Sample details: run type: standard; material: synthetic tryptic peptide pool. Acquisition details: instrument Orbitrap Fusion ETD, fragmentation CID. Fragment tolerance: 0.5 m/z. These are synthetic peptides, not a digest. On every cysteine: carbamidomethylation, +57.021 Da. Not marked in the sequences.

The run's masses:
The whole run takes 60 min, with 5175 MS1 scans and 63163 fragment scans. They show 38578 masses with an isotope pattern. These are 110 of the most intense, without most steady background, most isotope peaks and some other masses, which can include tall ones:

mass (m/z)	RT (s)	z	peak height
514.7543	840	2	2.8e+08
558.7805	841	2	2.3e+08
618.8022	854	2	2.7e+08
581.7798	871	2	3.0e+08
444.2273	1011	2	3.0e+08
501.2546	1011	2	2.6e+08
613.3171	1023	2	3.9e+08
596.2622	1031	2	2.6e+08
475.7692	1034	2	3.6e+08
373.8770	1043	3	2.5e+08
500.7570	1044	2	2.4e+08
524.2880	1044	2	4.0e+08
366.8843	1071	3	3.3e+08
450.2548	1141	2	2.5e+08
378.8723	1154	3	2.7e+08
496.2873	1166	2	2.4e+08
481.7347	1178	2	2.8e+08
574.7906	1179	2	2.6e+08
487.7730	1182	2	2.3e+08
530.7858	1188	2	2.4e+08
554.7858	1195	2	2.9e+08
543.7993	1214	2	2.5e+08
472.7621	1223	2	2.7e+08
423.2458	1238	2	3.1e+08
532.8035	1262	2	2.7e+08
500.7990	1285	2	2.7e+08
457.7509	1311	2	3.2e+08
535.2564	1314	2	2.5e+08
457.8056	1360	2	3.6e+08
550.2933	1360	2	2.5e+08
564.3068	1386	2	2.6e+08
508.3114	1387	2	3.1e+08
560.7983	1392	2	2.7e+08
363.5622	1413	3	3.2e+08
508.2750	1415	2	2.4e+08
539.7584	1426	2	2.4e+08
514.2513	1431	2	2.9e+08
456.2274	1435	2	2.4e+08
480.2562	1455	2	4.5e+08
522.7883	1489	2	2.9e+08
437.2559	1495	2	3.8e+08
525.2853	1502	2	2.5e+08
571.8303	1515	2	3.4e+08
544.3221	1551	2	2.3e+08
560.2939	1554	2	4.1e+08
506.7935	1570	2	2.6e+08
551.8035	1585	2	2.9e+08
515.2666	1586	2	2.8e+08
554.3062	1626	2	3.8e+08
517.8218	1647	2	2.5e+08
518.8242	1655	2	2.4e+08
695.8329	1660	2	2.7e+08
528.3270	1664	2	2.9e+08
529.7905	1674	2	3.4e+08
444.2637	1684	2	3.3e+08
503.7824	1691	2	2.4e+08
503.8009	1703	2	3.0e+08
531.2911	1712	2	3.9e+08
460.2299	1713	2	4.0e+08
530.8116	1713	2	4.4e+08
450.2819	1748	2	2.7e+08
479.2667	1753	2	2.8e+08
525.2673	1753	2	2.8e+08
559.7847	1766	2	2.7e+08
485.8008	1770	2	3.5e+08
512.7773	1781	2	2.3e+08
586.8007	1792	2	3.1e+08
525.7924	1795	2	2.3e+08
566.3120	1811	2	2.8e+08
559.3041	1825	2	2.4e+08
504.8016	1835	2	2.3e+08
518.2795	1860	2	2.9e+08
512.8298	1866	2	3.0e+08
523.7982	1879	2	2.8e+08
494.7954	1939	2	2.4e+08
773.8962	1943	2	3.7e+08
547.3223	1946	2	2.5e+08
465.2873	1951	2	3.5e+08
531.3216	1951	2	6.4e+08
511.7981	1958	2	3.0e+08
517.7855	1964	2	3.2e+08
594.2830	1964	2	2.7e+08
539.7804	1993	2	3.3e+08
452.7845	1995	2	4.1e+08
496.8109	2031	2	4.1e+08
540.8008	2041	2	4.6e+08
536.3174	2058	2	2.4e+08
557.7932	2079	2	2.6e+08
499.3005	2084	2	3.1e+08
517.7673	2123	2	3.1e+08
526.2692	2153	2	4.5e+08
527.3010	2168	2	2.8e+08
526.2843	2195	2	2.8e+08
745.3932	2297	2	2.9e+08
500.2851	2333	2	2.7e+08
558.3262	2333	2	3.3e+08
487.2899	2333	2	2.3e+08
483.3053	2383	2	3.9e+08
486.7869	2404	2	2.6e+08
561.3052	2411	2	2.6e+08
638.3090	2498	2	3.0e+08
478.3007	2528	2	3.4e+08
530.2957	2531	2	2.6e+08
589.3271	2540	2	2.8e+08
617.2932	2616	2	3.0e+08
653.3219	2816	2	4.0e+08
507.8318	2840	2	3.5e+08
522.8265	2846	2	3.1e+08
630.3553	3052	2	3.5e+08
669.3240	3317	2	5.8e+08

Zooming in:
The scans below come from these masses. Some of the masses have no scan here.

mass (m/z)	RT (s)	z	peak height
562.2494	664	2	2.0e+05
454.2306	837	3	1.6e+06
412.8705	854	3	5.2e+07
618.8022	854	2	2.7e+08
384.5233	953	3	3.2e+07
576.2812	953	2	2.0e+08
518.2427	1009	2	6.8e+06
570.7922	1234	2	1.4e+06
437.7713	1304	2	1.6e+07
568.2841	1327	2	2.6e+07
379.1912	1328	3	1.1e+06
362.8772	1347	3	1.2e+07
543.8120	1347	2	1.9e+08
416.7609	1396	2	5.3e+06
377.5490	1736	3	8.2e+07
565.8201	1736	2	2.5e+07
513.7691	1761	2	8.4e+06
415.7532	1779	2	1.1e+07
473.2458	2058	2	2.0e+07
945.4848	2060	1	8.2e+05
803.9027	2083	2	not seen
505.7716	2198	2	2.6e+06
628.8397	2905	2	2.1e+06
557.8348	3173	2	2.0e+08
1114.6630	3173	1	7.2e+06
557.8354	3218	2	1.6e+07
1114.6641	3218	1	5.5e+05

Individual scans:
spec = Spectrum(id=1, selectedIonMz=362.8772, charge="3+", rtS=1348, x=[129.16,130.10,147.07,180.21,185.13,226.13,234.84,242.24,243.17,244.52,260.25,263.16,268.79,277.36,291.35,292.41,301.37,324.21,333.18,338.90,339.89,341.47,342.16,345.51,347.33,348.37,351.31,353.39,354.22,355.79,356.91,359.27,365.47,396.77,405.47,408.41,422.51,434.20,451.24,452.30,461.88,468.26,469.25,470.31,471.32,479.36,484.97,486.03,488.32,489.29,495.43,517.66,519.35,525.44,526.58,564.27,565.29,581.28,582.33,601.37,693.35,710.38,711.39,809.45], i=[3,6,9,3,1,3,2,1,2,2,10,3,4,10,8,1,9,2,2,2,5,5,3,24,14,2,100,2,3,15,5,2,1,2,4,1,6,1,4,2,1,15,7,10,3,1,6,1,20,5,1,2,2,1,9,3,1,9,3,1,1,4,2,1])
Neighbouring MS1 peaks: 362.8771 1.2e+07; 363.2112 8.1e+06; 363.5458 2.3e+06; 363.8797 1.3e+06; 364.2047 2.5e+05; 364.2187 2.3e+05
Putative peptide: ENNKLEVLK
Probability: 0.99
Annotation: 147.07 = y1 | 260.25 = y2 | 359.27 = y3 | 488.32 = y4 | 301.37 = y5++ | 422.51 = y7++ | 129.16 = y1-H2O | 130.10 = y1-NH3 | 342.16 = y3-NH3 | 226.13 = b2-H2O | 468.26 = b4-H2O | 581.28 = b5-H2O | 291.35 = b5-H2O++ | 710.38 = b6-H2O | 355.79 = b6-H2O++ | 470.31 = y8-H2O++ or y4-H2O | 489.29 = y4 iso1 | 711.39 = b6-H2O iso1

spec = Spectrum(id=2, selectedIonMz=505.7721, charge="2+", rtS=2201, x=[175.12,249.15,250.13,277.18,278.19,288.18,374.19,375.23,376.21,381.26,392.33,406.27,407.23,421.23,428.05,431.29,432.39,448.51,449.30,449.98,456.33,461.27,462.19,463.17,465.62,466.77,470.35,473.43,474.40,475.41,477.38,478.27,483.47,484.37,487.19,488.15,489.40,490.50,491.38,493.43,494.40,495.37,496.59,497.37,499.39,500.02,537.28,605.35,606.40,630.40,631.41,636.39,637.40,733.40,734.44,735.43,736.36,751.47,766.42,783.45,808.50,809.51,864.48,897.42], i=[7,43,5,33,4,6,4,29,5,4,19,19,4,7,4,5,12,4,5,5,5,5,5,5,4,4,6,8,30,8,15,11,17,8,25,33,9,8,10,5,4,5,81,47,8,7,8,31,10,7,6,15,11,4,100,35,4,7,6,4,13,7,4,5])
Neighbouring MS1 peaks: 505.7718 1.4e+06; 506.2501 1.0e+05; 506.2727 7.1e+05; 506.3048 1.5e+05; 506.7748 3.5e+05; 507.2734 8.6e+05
Putative peptide: LYEMVSLR
Probability: 0.99
Annotation: 175.12 = y1 | 288.18 = y2 | 375.23 = y3 | 474.40 = y4 | 605.35 = y5 | 734.44 = y6 | 897.42 = y7 | 449.30 = y7++ | 277.18 = b2 | 406.27 = b3 | 537.28 = b4 | 636.39 = b5 | 456.33 = y4-H2O | 249.15 = a2 | 808.50 = a7 | 496.59 = parent-H2O++ | 376.21 = y3 iso1 | 407.23 = b3 iso1 | 475.41 = y4 iso1 | 606.40 = y5 iso1 | 735.43 = y6 iso1

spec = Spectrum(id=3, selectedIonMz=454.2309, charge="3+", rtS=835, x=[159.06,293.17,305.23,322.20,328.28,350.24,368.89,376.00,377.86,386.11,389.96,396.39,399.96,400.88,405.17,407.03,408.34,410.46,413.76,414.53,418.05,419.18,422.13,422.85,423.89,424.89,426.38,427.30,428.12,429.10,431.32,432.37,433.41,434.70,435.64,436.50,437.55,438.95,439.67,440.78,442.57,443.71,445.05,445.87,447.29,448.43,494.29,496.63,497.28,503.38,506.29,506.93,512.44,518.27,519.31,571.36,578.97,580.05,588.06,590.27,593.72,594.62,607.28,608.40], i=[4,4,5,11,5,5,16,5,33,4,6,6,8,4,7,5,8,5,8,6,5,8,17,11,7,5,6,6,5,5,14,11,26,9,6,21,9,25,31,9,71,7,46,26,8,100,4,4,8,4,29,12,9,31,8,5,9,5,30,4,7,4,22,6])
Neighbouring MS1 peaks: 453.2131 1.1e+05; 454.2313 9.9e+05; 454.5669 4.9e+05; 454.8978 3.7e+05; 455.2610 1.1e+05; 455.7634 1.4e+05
Putative peptide: WYKEVHSGQAR
Probability: 0.99
Annotation: 431.32 = y4 | 518.27 = y5 | 377.86 = y7++ | 442.57 = y8++ | 506.29 = y9++ | 588.06 = y10++ | 350.24 = b2 | 607.28 = b4 | 422.13 = b6++ | 322.20 = a2 | 448.43 = parent-H2O+++ | 519.31 = y5 iso1 | 608.40 = b4 iso1

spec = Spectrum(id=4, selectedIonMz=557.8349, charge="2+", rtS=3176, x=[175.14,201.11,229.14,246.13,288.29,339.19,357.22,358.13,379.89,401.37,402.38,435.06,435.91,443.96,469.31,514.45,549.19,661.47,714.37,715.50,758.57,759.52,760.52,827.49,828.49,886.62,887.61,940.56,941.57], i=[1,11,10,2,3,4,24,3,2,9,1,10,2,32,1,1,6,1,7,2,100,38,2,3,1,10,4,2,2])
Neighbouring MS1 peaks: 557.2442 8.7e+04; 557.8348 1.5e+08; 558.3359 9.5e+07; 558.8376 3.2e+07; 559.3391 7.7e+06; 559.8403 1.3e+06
Putative peptide: DLQPFILLR
Probability: 0.99
Annotation: 175.14 = y1 | 288.29 = y2 | 401.37 = y3 | 758.57 = y6 | 886.62 = y7 | 443.96 = y7++ | 229.14 = b2 | 357.22 = b3 | 714.37 = b6 | 827.49 = b7 | 940.56 = b8 | 339.19 = b3-H2O | 201.11 = a2 | 358.13 = b3 iso1 | 402.38 = y3 iso1 | 715.50 = b6 iso1 | 759.52 = y6 iso1 | 828.49 = b7 iso1 | 887.61 = y7 iso1 | 941.57 = b8 iso1

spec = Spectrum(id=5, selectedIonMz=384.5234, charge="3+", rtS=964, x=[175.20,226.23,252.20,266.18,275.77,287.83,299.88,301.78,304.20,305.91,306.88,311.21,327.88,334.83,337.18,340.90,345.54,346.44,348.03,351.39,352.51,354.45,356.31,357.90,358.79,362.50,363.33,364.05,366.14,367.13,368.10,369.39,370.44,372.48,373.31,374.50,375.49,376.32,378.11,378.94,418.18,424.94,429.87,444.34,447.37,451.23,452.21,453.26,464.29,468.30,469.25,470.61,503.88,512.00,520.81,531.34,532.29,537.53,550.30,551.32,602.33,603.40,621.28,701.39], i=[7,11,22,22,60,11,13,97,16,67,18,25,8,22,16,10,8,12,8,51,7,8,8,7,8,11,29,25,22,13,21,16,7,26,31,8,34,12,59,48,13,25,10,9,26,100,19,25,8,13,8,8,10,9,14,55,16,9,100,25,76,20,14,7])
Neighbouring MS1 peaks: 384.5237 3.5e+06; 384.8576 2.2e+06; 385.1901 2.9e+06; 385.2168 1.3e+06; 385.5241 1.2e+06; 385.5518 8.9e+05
Putative peptide: KECLAVM[Oxidation]ER
Probability: 0.99
Annotation: 175.20 = y1 | 304.20 = y2 | 451.23 = y3 | 550.30 = y4 | 275.77 = y4++ | 621.28 = y5 | 311.21 = y5++ | 418.18 = b3 | 531.34 = b4 | 266.18 = b4++ | 602.33 = b5 | 301.78 = b5++ | 701.39 = b6 | 351.39 = b6++ | 424.94 = b7++ | 452.21 = y3 iso1 | 532.29 = b4 iso1 | 551.32 = y4 iso1 | 603.40 = b5 iso1

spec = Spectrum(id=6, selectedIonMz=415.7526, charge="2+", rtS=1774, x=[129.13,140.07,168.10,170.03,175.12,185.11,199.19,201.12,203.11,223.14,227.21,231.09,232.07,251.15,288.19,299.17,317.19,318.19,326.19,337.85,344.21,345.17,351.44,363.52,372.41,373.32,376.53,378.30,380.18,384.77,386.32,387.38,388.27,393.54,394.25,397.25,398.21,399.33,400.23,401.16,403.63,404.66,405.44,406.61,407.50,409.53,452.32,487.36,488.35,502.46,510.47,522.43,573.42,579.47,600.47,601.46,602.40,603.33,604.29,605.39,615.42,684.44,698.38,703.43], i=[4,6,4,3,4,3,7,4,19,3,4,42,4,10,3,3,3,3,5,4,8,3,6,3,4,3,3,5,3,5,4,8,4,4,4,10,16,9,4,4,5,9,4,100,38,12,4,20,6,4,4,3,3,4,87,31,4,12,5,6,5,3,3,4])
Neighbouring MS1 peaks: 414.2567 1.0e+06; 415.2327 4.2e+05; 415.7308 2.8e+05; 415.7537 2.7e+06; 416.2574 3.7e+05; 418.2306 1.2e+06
Putative peptide: no reliable match

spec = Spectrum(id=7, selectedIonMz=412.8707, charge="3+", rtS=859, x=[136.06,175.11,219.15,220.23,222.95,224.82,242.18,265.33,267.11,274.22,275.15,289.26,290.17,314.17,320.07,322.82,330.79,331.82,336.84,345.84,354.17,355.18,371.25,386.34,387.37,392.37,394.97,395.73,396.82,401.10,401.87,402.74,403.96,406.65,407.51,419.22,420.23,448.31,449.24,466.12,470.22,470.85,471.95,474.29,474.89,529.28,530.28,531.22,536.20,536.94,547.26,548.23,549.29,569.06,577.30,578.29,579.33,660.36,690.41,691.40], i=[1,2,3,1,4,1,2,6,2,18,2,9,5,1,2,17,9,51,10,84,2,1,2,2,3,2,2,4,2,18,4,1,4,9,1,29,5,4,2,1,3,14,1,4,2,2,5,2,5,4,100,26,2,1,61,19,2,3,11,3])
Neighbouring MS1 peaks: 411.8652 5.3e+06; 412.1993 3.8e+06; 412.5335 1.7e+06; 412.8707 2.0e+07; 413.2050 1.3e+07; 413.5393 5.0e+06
Putative peptide: RYQEIQEDR
Probability: 0.99
Annotation: 175.11 = y1 | 419.22 = y3 | 547.26 = y4 | 274.22 = y4++ | 660.36 = y5 | 330.79 = y5++ | 448.31 = b3 | 577.30 = b4 | 289.26 = b4++ | 690.41 = b5 | 345.84 = b5++ | 474.29 = b7++ | 529.28 = y4-H2O | 530.28 = y4-NH3 | 336.84 = b5-H2O++ | 449.24 = b3 iso1 | 531.22 = y4-NH3 iso1 | 548.23 = y4 iso1 | 578.29 = b4 iso1 | 691.40 = b5 iso1

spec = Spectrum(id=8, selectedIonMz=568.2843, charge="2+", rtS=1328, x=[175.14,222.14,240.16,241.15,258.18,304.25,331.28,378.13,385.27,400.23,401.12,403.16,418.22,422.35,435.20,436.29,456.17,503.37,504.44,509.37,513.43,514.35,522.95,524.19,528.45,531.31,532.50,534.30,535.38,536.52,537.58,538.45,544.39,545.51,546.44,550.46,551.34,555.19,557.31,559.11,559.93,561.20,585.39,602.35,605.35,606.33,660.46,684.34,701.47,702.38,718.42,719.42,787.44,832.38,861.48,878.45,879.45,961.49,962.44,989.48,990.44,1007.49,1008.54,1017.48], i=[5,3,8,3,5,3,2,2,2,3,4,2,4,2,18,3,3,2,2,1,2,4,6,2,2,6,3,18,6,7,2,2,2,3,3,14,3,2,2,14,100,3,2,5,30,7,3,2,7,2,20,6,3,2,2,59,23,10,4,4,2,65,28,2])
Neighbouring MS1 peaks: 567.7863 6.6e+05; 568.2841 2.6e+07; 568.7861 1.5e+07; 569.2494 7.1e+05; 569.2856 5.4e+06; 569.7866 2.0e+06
Compared with scan 5, the neutral mass is about 15.99 Da lighter. The peaks in common include that scan's b4, b5, y1 and y2. Moved by the same mass: that scan's y3 to 435.20, y4 to 534.30, y5 to 605.35.
Putative peptide: KECLAVMER
Probability: 0.99
Annotation: 175.14 = y1 | 304.25 = y2 | 435.20 = y3 | 534.30 = y4 | 605.35 = y5 | 718.42 = y6 | 878.45 = y7 | 1007.49 = y8 | 258.18 = b2 | 531.31 = b4 | 602.35 = b5 | 832.38 = b7 | 961.49 = b8 | 861.48 = y7-NH3 | 989.48 = y8-H2O | 240.16 = b2-H2O | 400.23 = b3-H2O | 401.12 = b3-NH3 | 514.35 = b4-NH3 | 684.34 = b6-NH3 | 559.11 = parent-H2O++ | 436.29 = y3 iso1 | 535.38 = y4 iso1 | 606.33 = y5 iso1 | 719.42 = y6 iso1 | 879.45 = y7 iso1 | 962.44 = b8 iso1 | 1008.54 = y8 iso1

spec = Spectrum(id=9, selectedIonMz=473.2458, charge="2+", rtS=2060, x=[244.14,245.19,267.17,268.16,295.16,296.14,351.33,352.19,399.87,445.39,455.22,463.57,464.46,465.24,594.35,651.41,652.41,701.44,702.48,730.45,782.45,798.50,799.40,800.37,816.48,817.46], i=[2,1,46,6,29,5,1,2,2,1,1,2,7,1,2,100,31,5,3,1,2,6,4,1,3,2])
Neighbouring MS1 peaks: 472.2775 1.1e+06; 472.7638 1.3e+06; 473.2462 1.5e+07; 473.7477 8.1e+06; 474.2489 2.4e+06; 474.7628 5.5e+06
Putative peptide: FFGGNYIK
Probability: 0.98
Annotation: 594.35 = y5 | 651.41 = y6 | 798.50 = y7 | 295.16 = b2 | 352.19 = b3 | 799.40 = b7 | 267.17 = a2 | 464.46 = parent-H2O++ | 652.41 = y6 iso1 | 800.37 = b7 iso1

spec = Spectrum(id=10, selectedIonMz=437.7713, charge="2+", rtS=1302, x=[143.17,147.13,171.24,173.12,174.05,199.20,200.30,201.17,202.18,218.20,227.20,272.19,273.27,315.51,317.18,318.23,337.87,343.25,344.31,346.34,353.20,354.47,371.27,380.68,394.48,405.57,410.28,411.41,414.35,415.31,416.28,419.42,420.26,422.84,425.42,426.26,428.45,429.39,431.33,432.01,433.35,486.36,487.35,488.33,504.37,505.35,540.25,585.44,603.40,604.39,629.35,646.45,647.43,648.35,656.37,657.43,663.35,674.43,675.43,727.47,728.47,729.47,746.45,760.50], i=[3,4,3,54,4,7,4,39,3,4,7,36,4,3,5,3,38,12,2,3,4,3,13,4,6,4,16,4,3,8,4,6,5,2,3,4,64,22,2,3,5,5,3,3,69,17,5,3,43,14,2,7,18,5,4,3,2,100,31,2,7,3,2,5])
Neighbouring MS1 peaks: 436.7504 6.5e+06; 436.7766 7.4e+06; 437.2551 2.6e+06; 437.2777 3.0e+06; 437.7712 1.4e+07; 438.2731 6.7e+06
Putative peptide: SLAVASKAK
Probability: 0.99
Annotation: 147.13 = y1 | 218.20 = y2 | 346.34 = y3 | 433.35 = y4 | 504.37 = y5 | 603.40 = y6 | 674.43 = y7 | 337.87 = y7++ | 201.17 = b2 | 272.19 = b3 | 371.27 = b4 | 728.47 = b8 | 415.31 = y4-H2O | 486.36 = y5-H2O | 585.44 = y6-H2O | 353.20 = b4-H2O | 173.12 = a2 | 343.25 = a4 | 414.35 = a5 | 428.45 = parent-H2O++ | 505.35 = y5 iso1 | 604.39 = y6 iso1 | 675.43 = y7 iso1 | 729.47 = b8 iso1

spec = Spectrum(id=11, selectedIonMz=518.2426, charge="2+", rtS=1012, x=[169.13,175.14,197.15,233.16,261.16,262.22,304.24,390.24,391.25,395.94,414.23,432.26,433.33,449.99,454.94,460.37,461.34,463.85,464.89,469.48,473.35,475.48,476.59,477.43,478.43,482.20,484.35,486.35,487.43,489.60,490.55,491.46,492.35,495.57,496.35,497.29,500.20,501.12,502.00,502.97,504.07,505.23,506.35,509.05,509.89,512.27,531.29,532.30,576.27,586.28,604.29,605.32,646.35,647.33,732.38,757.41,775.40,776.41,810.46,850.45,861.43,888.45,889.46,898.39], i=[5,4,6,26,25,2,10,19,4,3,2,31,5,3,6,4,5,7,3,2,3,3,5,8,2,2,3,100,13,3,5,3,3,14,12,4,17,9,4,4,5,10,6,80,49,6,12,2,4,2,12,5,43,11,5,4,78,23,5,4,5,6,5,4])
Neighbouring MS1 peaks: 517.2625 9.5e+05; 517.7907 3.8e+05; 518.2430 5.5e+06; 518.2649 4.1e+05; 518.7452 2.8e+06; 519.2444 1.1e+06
Putative peptide: M[Oxidation]LEDVQER
Probability: 0.99
Annotation: 175.14 = y1 | 304.24 = y2 | 432.26 = y3 | 531.29 = y4 | 646.35 = y5 | 775.40 = y6 | 888.45 = y7 | 261.16 = b2 | 390.24 = b3 | 505.23 = b4 | 604.29 = b5 | 732.38 = b6 | 861.43 = b7 | 414.23 = y3-H2O | 757.41 = y6-H2O | 586.28 = b5-H2O | 233.16 = a2 | 576.27 = a5 | 509.05 = parent-H2O++ | 391.25 = b3 iso1 | 433.33 = y3 iso1 | 532.30 = y4 iso1 | 605.32 = b5 iso1 | 647.33 = y5 iso1 | 776.41 = y6 iso1

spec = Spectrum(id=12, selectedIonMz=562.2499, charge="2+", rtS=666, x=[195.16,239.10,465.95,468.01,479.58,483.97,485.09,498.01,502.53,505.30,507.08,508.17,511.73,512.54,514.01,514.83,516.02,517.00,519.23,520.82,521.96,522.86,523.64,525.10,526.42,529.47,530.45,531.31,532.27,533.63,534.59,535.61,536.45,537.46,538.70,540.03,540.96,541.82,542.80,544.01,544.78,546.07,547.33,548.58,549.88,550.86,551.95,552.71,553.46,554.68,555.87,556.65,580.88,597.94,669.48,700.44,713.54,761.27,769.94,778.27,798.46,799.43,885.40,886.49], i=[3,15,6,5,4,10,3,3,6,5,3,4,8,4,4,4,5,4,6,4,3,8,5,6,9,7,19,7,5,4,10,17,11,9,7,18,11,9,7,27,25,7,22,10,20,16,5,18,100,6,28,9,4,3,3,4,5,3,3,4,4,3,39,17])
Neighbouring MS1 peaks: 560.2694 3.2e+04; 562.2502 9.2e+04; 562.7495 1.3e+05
Putative peptide: THSEEETYK
Probability: 0.99
Annotation: 540.03 = y4 | 798.46 = y6 | 885.40 = y7 | 511.73 = y8++ | 239.10 = b2 | 553.46 = parent-H2O++ | 886.49 = y7 iso1

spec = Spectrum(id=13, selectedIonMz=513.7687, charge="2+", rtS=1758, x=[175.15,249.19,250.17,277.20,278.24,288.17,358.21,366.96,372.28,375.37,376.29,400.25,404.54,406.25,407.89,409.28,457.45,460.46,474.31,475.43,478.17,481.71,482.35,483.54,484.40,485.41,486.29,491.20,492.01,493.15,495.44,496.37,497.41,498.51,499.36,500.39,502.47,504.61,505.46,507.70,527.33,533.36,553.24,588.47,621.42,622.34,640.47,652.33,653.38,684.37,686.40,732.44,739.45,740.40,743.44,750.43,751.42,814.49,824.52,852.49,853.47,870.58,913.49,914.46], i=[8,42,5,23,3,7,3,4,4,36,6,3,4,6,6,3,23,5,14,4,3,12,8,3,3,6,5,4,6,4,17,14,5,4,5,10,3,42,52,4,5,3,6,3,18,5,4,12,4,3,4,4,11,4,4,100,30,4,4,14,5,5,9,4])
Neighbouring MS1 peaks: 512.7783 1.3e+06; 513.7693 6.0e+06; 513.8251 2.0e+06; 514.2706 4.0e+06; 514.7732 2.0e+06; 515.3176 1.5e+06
Relative to scan 2, the neutral mass is about 15.99 Da heavier. Recurring here: that scan's b2, b3, y1, y2, y3 and y4. Moved by the same mass: scan 2's b4 to 553.24, b5 to 652.33, y5 to 621.42, y6 to 750.43, y7 to 913.49.
Putative peptide: LYEM[Oxidation]VSLR
Probability: 0.99
Annotation: 175.15 = y1 | 288.17 = y2 | 375.37 = y3 | 474.31 = y4 | 621.42 = y5 | 750.43 = y6 | 913.49 = y7 | 457.45 = y7++ | 277.20 = b2 | 406.25 = b3 | 553.24 = b4 | 652.33 = b5 | 739.45 = b6 | 852.49 = b7 | 358.21 = y3-NH3 | 732.44 = y6-H2O | 249.19 = a2 | 504.61 = parent-H2O++ | 376.29 = y3 iso1 | 475.43 = y4 iso1 | 622.34 = y5 iso1 | 653.38 = b5 iso1 | 740.40 = b6 iso1 | 751.42 = y6 iso1 | 853.47 = b7 iso1 | 914.46 = y7 iso1

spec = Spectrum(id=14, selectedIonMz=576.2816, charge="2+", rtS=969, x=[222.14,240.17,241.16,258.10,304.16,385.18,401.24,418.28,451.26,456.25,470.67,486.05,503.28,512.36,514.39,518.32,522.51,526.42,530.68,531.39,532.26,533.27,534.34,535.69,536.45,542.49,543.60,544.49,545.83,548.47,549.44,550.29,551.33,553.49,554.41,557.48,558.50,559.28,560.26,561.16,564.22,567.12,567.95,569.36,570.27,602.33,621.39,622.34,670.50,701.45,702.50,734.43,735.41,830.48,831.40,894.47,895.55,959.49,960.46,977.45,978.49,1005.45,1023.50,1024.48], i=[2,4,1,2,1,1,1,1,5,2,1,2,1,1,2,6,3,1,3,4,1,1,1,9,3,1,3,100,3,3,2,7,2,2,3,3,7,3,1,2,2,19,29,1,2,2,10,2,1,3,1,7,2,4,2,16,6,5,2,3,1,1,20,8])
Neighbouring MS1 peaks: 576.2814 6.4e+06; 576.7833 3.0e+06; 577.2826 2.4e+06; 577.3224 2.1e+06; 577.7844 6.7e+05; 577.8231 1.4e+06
The same neutral mass as scan 5, in a different charge state and at about the same time. The peaks in common include that scan's b4, b5, b6, y3, y4 and y5.
Putative peptide: KECLAVM[Oxidation]ER
Probability: 0.99
Annotation: 451.26 = y3 | 550.29 = y4 | 621.39 = y5 | 734.43 = y6 | 894.47 = y7 | 1023.50 = y8 | 531.39 = b4 | 602.33 = b5 | 701.45 = b6 | 977.45 = b8 | 240.17 = b2-H2O | 830.48 = b7-H2O | 959.49 = b8-H2O | 567.12 = parent-H2O++ | 551.33 = y4 iso1 | 622.34 = y5 iso1 | 702.50 = b6 iso1 | 735.41 = y6 iso1 | 895.55 = y7 iso1 | 978.49 = b8 iso1 | 1024.48 = y8 iso1

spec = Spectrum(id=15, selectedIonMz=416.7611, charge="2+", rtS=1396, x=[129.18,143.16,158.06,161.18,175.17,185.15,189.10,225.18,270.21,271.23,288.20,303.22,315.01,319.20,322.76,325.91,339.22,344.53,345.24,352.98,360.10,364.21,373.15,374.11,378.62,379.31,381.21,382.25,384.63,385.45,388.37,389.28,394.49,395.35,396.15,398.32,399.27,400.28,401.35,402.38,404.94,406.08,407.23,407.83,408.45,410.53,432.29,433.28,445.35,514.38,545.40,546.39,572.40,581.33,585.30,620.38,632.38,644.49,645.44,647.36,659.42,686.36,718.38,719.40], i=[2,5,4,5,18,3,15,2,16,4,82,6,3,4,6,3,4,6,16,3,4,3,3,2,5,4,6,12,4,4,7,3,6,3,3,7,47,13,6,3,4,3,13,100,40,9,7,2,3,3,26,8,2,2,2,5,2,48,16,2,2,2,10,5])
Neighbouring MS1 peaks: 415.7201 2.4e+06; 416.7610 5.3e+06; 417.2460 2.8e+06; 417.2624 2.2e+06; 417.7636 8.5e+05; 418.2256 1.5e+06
Putative peptide: STVIIATK
Probability: 0.99
Annotation: 319.20 = y3 | 432.29 = y4 | 545.40 = y5 | 644.49 = y6 | 189.10 = b2 | 288.20 = b3 | 514.38 = b5 | 585.30 = b6 | 686.36 = b7 | 129.18 = y1-H2O | 270.21 = b3-H2O | 161.18 = a2 | 407.83 = parent-H2O++ | 433.28 = y4 iso1 | 546.39 = y5 iso1 | 645.44 = y6 iso1

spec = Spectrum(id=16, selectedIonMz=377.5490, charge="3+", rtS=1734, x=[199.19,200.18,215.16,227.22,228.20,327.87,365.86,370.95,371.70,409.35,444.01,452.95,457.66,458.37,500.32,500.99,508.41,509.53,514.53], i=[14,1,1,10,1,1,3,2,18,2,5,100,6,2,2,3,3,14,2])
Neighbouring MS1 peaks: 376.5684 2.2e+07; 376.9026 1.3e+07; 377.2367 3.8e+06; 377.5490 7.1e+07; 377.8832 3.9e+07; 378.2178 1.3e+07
Putative peptide: LLSYLTQHR
Probability: 0.99
Annotation: 452.95 = y7++ | 509.53 = y8++ | 227.22 = b2 | 500.32 = y8-H2O++ | 199.19 = a2 | 371.70 = parent-H2O+++

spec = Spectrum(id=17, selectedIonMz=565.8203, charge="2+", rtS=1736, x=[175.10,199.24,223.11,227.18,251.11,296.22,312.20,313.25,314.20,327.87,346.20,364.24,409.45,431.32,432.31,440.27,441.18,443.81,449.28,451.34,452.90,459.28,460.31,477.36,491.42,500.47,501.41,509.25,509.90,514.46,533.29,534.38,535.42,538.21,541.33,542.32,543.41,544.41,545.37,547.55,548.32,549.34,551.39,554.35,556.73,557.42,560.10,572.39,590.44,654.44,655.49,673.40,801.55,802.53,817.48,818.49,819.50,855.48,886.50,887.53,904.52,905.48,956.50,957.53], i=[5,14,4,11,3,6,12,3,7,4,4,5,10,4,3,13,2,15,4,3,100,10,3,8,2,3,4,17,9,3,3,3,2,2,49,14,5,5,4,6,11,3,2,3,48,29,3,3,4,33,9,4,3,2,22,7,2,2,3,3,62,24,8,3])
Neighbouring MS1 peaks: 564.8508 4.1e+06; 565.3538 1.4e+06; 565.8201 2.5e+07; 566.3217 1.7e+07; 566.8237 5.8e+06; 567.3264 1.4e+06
Same neutral mass as scan 16, in a different charge state and at about the same time. Recurring here: scan 16's b2, y7++ and y8++.
Putative peptide: LLSYLTQHR
Probability: 0.99
Annotation: 175.10 = y1 | 312.20 = y2 | 440.27 = y3 | 541.33 = y4 | 654.44 = y5 | 327.87 = y5++ | 817.48 = y6 | 409.45 = y6++ | 904.52 = y7 | 452.90 = y7++ | 509.25 = y8++ | 227.18 = b2 | 314.20 = b3 | 477.36 = b4 | 590.44 = b5 | 819.50 = b7 | 956.50 = b8 | 886.50 = y7-H2O | 443.81 = y7-H2O++ | 296.22 = b3-H2O | 459.28 = b4-H2O | 572.39 = b5-H2O | 673.40 = b6-H2O | 801.55 = b7-H2O | 199.24 = a2 | 449.28 = a4 | 556.73 = parent-H2O++ | 441.18 = y3 iso1 | 460.31 = b4-H2O iso1 | 542.32 = y4 iso1 | 655.49 = y5 iso1 | 818.49 = y6 iso1 | 905.48 = y7 iso1 | 957.53 = b8 iso1

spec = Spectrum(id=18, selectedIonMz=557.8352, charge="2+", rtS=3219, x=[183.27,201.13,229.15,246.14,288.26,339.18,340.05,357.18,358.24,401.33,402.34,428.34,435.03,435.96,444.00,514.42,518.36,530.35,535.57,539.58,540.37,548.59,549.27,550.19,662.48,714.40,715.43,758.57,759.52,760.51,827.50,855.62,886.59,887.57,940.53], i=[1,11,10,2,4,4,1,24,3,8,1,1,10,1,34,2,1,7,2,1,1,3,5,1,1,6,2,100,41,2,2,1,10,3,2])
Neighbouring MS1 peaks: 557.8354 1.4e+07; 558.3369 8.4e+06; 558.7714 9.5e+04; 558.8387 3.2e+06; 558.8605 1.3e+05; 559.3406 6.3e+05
The same precursor as scan 4. The peaks in common include that scan's b6, b7, b8, y2, y3, y6, y7 and y7++.
Putative peptide: DLQPFILLR
Probability: 0.99
Annotation: 288.26 = y2 | 401.33 = y3 | 758.57 = y6 | 886.59 = y7 | 444.00 = y7++ | 229.15 = b2 | 357.18 = b3 | 714.40 = b6 | 827.50 = b7 | 940.53 = b8 | 339.18 = b3-H2O | 201.13 = a2 | 358.24 = b3 iso1 | 402.34 = y3 iso1 | 715.43 = b6 iso1 | 759.52 = y6 iso1 | 887.57 = y7 iso1

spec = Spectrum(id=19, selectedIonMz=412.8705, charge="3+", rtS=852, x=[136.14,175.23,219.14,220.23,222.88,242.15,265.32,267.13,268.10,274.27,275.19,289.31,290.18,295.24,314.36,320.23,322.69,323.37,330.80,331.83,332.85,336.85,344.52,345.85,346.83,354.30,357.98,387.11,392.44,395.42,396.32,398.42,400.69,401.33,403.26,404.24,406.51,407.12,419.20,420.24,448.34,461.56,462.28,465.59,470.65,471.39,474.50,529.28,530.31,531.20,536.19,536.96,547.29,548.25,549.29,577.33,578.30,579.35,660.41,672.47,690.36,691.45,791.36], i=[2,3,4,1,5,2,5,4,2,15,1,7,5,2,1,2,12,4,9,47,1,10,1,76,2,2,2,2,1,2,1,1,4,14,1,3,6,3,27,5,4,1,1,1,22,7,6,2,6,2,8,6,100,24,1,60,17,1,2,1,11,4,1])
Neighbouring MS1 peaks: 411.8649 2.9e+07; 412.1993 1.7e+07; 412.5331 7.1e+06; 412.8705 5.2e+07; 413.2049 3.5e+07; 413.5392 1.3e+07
Same precursor as scan 7 and at about the same time. Shared peaks include scan 7's b5++, b7++, y1, y3, y4, y4++, y5 and y5++.
Putative peptide: RYQEIQEDR
Probability: 0.99
Annotation: 175.23 = y1 | 419.20 = y3 | 547.29 = y4 | 274.27 = y4++ | 660.41 = y5 | 330.80 = y5++ | 395.42 = y6++ | 448.34 = b3 | 577.33 = b4 | 289.31 = b4++ | 690.36 = b5 | 345.85 = b5++ | 474.50 = b7++ | 529.28 = y4-H2O | 336.85 = b5-H2O++ | 400.69 = b6-H2O++ | 136.14 = immonium Y | 548.25 = y4 iso1 | 578.30 = b4 iso1 | 691.45 = b5 iso1

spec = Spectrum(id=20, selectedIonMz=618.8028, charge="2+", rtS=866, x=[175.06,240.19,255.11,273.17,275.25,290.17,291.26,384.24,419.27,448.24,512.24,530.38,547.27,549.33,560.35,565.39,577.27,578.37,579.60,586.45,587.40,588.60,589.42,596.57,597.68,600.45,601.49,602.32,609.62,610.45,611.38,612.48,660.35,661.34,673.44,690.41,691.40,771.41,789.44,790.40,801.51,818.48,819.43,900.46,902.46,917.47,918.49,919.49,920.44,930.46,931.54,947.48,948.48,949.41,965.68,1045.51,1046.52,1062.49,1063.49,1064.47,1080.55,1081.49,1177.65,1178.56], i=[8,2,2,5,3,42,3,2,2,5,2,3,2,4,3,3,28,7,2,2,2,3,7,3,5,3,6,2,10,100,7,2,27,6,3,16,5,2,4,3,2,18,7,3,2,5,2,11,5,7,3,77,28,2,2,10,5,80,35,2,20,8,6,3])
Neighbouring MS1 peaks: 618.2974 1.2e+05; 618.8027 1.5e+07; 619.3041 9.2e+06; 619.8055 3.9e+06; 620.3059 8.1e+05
The same neutral mass as scan 7, at another charge and at about the same time. The peaks in common include scan 7's b3, b4, b5, y1, y3, y4 and y5.
Putative peptide: RYQEIQEDR
Probability: 0.99
Annotation: 175.06 = y1 | 290.17 = y2 | 419.27 = y3 | 547.27 = y4 | 660.35 = y5 | 789.44 = y6 | 917.47 = y7 | 1080.55 = y8 | 448.24 = b3 | 577.27 = b4 | 690.41 = b5 | 818.48 = b6 | 947.48 = b7 | 1062.49 = b8 | 273.17 = y2-NH3 | 771.41 = y6-H2O | 900.46 = y7-NH3 | 560.35 = b4-NH3 | 673.44 = b5-NH3 | 930.46 = b7-NH3 | 1045.51 = b8-NH3 | 549.33 = a4 | 919.49 = a7 | 609.62 = parent-H2O++ | 578.37 = b4 iso1 | 661.34 = y5 iso1 | 691.40 = b5 iso1 | 819.43 = b6 iso1 | 918.49 = y7 iso1 | 931.54 = b7-NH3 iso1 | 948.48 = b7 iso1 | 1046.52 = b8-NH3 iso1 | 1063.49 = b8 iso1 | 1081.49 = y8 iso1

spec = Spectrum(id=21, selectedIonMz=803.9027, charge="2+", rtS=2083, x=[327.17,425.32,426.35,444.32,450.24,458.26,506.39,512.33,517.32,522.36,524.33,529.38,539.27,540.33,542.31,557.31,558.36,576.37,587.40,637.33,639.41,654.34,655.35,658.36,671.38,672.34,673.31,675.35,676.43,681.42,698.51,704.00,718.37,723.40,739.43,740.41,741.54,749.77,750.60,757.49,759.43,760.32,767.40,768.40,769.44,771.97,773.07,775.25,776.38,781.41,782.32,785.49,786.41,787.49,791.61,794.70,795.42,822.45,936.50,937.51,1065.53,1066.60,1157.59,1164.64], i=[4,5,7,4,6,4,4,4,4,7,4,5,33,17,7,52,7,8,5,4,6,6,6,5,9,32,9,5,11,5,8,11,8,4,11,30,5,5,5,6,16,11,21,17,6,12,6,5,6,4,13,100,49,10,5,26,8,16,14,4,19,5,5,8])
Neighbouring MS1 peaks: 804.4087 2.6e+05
Putative peptide: SIIEVENPQFSSEK
Probability: 0.99
Annotation: 450.24 = y4 | 822.45 = y7 | 936.50 = y8 | 1065.53 = y9 | 1164.64 = y10 | 704.00 = y12++ | 542.31 = b5 | 671.38 = b6 | 785.49 = b7 | 1157.59 = b10 | 425.32 = b4-H2O | 524.33 = b5-H2O | 767.40 = b7-H2O | 757.49 = a7 | 794.70 = parent-H2O++ | 786.41 = b7 iso1 | 937.51 = y8 iso1 | 1066.60 = y9 iso1

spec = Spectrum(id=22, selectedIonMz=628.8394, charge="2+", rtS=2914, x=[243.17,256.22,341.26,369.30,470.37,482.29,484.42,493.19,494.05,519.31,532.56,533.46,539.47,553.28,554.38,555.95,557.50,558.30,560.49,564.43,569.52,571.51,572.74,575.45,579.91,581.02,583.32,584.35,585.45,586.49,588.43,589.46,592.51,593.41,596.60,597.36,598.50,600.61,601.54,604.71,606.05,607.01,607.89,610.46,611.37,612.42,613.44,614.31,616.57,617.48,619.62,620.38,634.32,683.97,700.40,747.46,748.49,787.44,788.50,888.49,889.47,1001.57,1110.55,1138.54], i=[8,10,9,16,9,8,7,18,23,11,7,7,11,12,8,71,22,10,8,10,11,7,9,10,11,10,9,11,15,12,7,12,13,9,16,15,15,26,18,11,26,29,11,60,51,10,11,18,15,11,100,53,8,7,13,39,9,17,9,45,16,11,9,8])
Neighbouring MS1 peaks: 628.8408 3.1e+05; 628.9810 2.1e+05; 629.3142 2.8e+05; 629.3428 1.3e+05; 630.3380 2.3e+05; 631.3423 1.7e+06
Putative peptide: AALITSFCVFK
Probability: 0.99
Annotation: 553.28 = y4 | 700.40 = y5 | 787.44 = y6 | 888.49 = y7 | 1001.57 = y8 | 256.22 = b3 | 369.30 = b4 | 470.37 = b5 | 1110.55 = b10 | 539.47 = b6-H2O | 341.26 = a4 | 619.62 = parent-H2O++ | 788.50 = y6 iso1 | 889.47 = y7 iso1

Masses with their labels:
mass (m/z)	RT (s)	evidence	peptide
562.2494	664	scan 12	THSEEETYK
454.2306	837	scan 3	WYKEVHSGQAR
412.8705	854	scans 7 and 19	RYQEIQEDR
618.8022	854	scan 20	RYQEIQEDR
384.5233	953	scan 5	KECLAVM[Oxidation]ER
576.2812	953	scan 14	KECLAVM[Oxidation]ER
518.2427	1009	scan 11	M[Oxidation]LEDVQER
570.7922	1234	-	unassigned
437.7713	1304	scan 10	SLAVASKAK
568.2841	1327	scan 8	KECLAVMER
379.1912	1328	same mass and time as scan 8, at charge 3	KECLAVMER
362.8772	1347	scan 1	ENNKLEVLK
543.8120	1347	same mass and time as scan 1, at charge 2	ENNKLEVLK
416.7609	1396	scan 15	STVIIATK
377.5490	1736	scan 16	LLSYLTQHR
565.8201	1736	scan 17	LLSYLTQHR
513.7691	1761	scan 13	LYEM[Oxidation]VSLR
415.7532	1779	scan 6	unassigned
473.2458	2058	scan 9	FFGGNYIK
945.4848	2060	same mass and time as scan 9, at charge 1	FFGGNYIK
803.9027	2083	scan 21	SIIEVENPQFSSEK
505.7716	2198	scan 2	LYEMVSLR
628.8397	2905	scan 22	AALITSFCVFK
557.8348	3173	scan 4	DLQPFILLR
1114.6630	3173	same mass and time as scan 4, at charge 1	DLQPFILLR
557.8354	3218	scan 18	DLQPFILLR
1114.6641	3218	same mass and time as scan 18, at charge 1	DLQPFILLR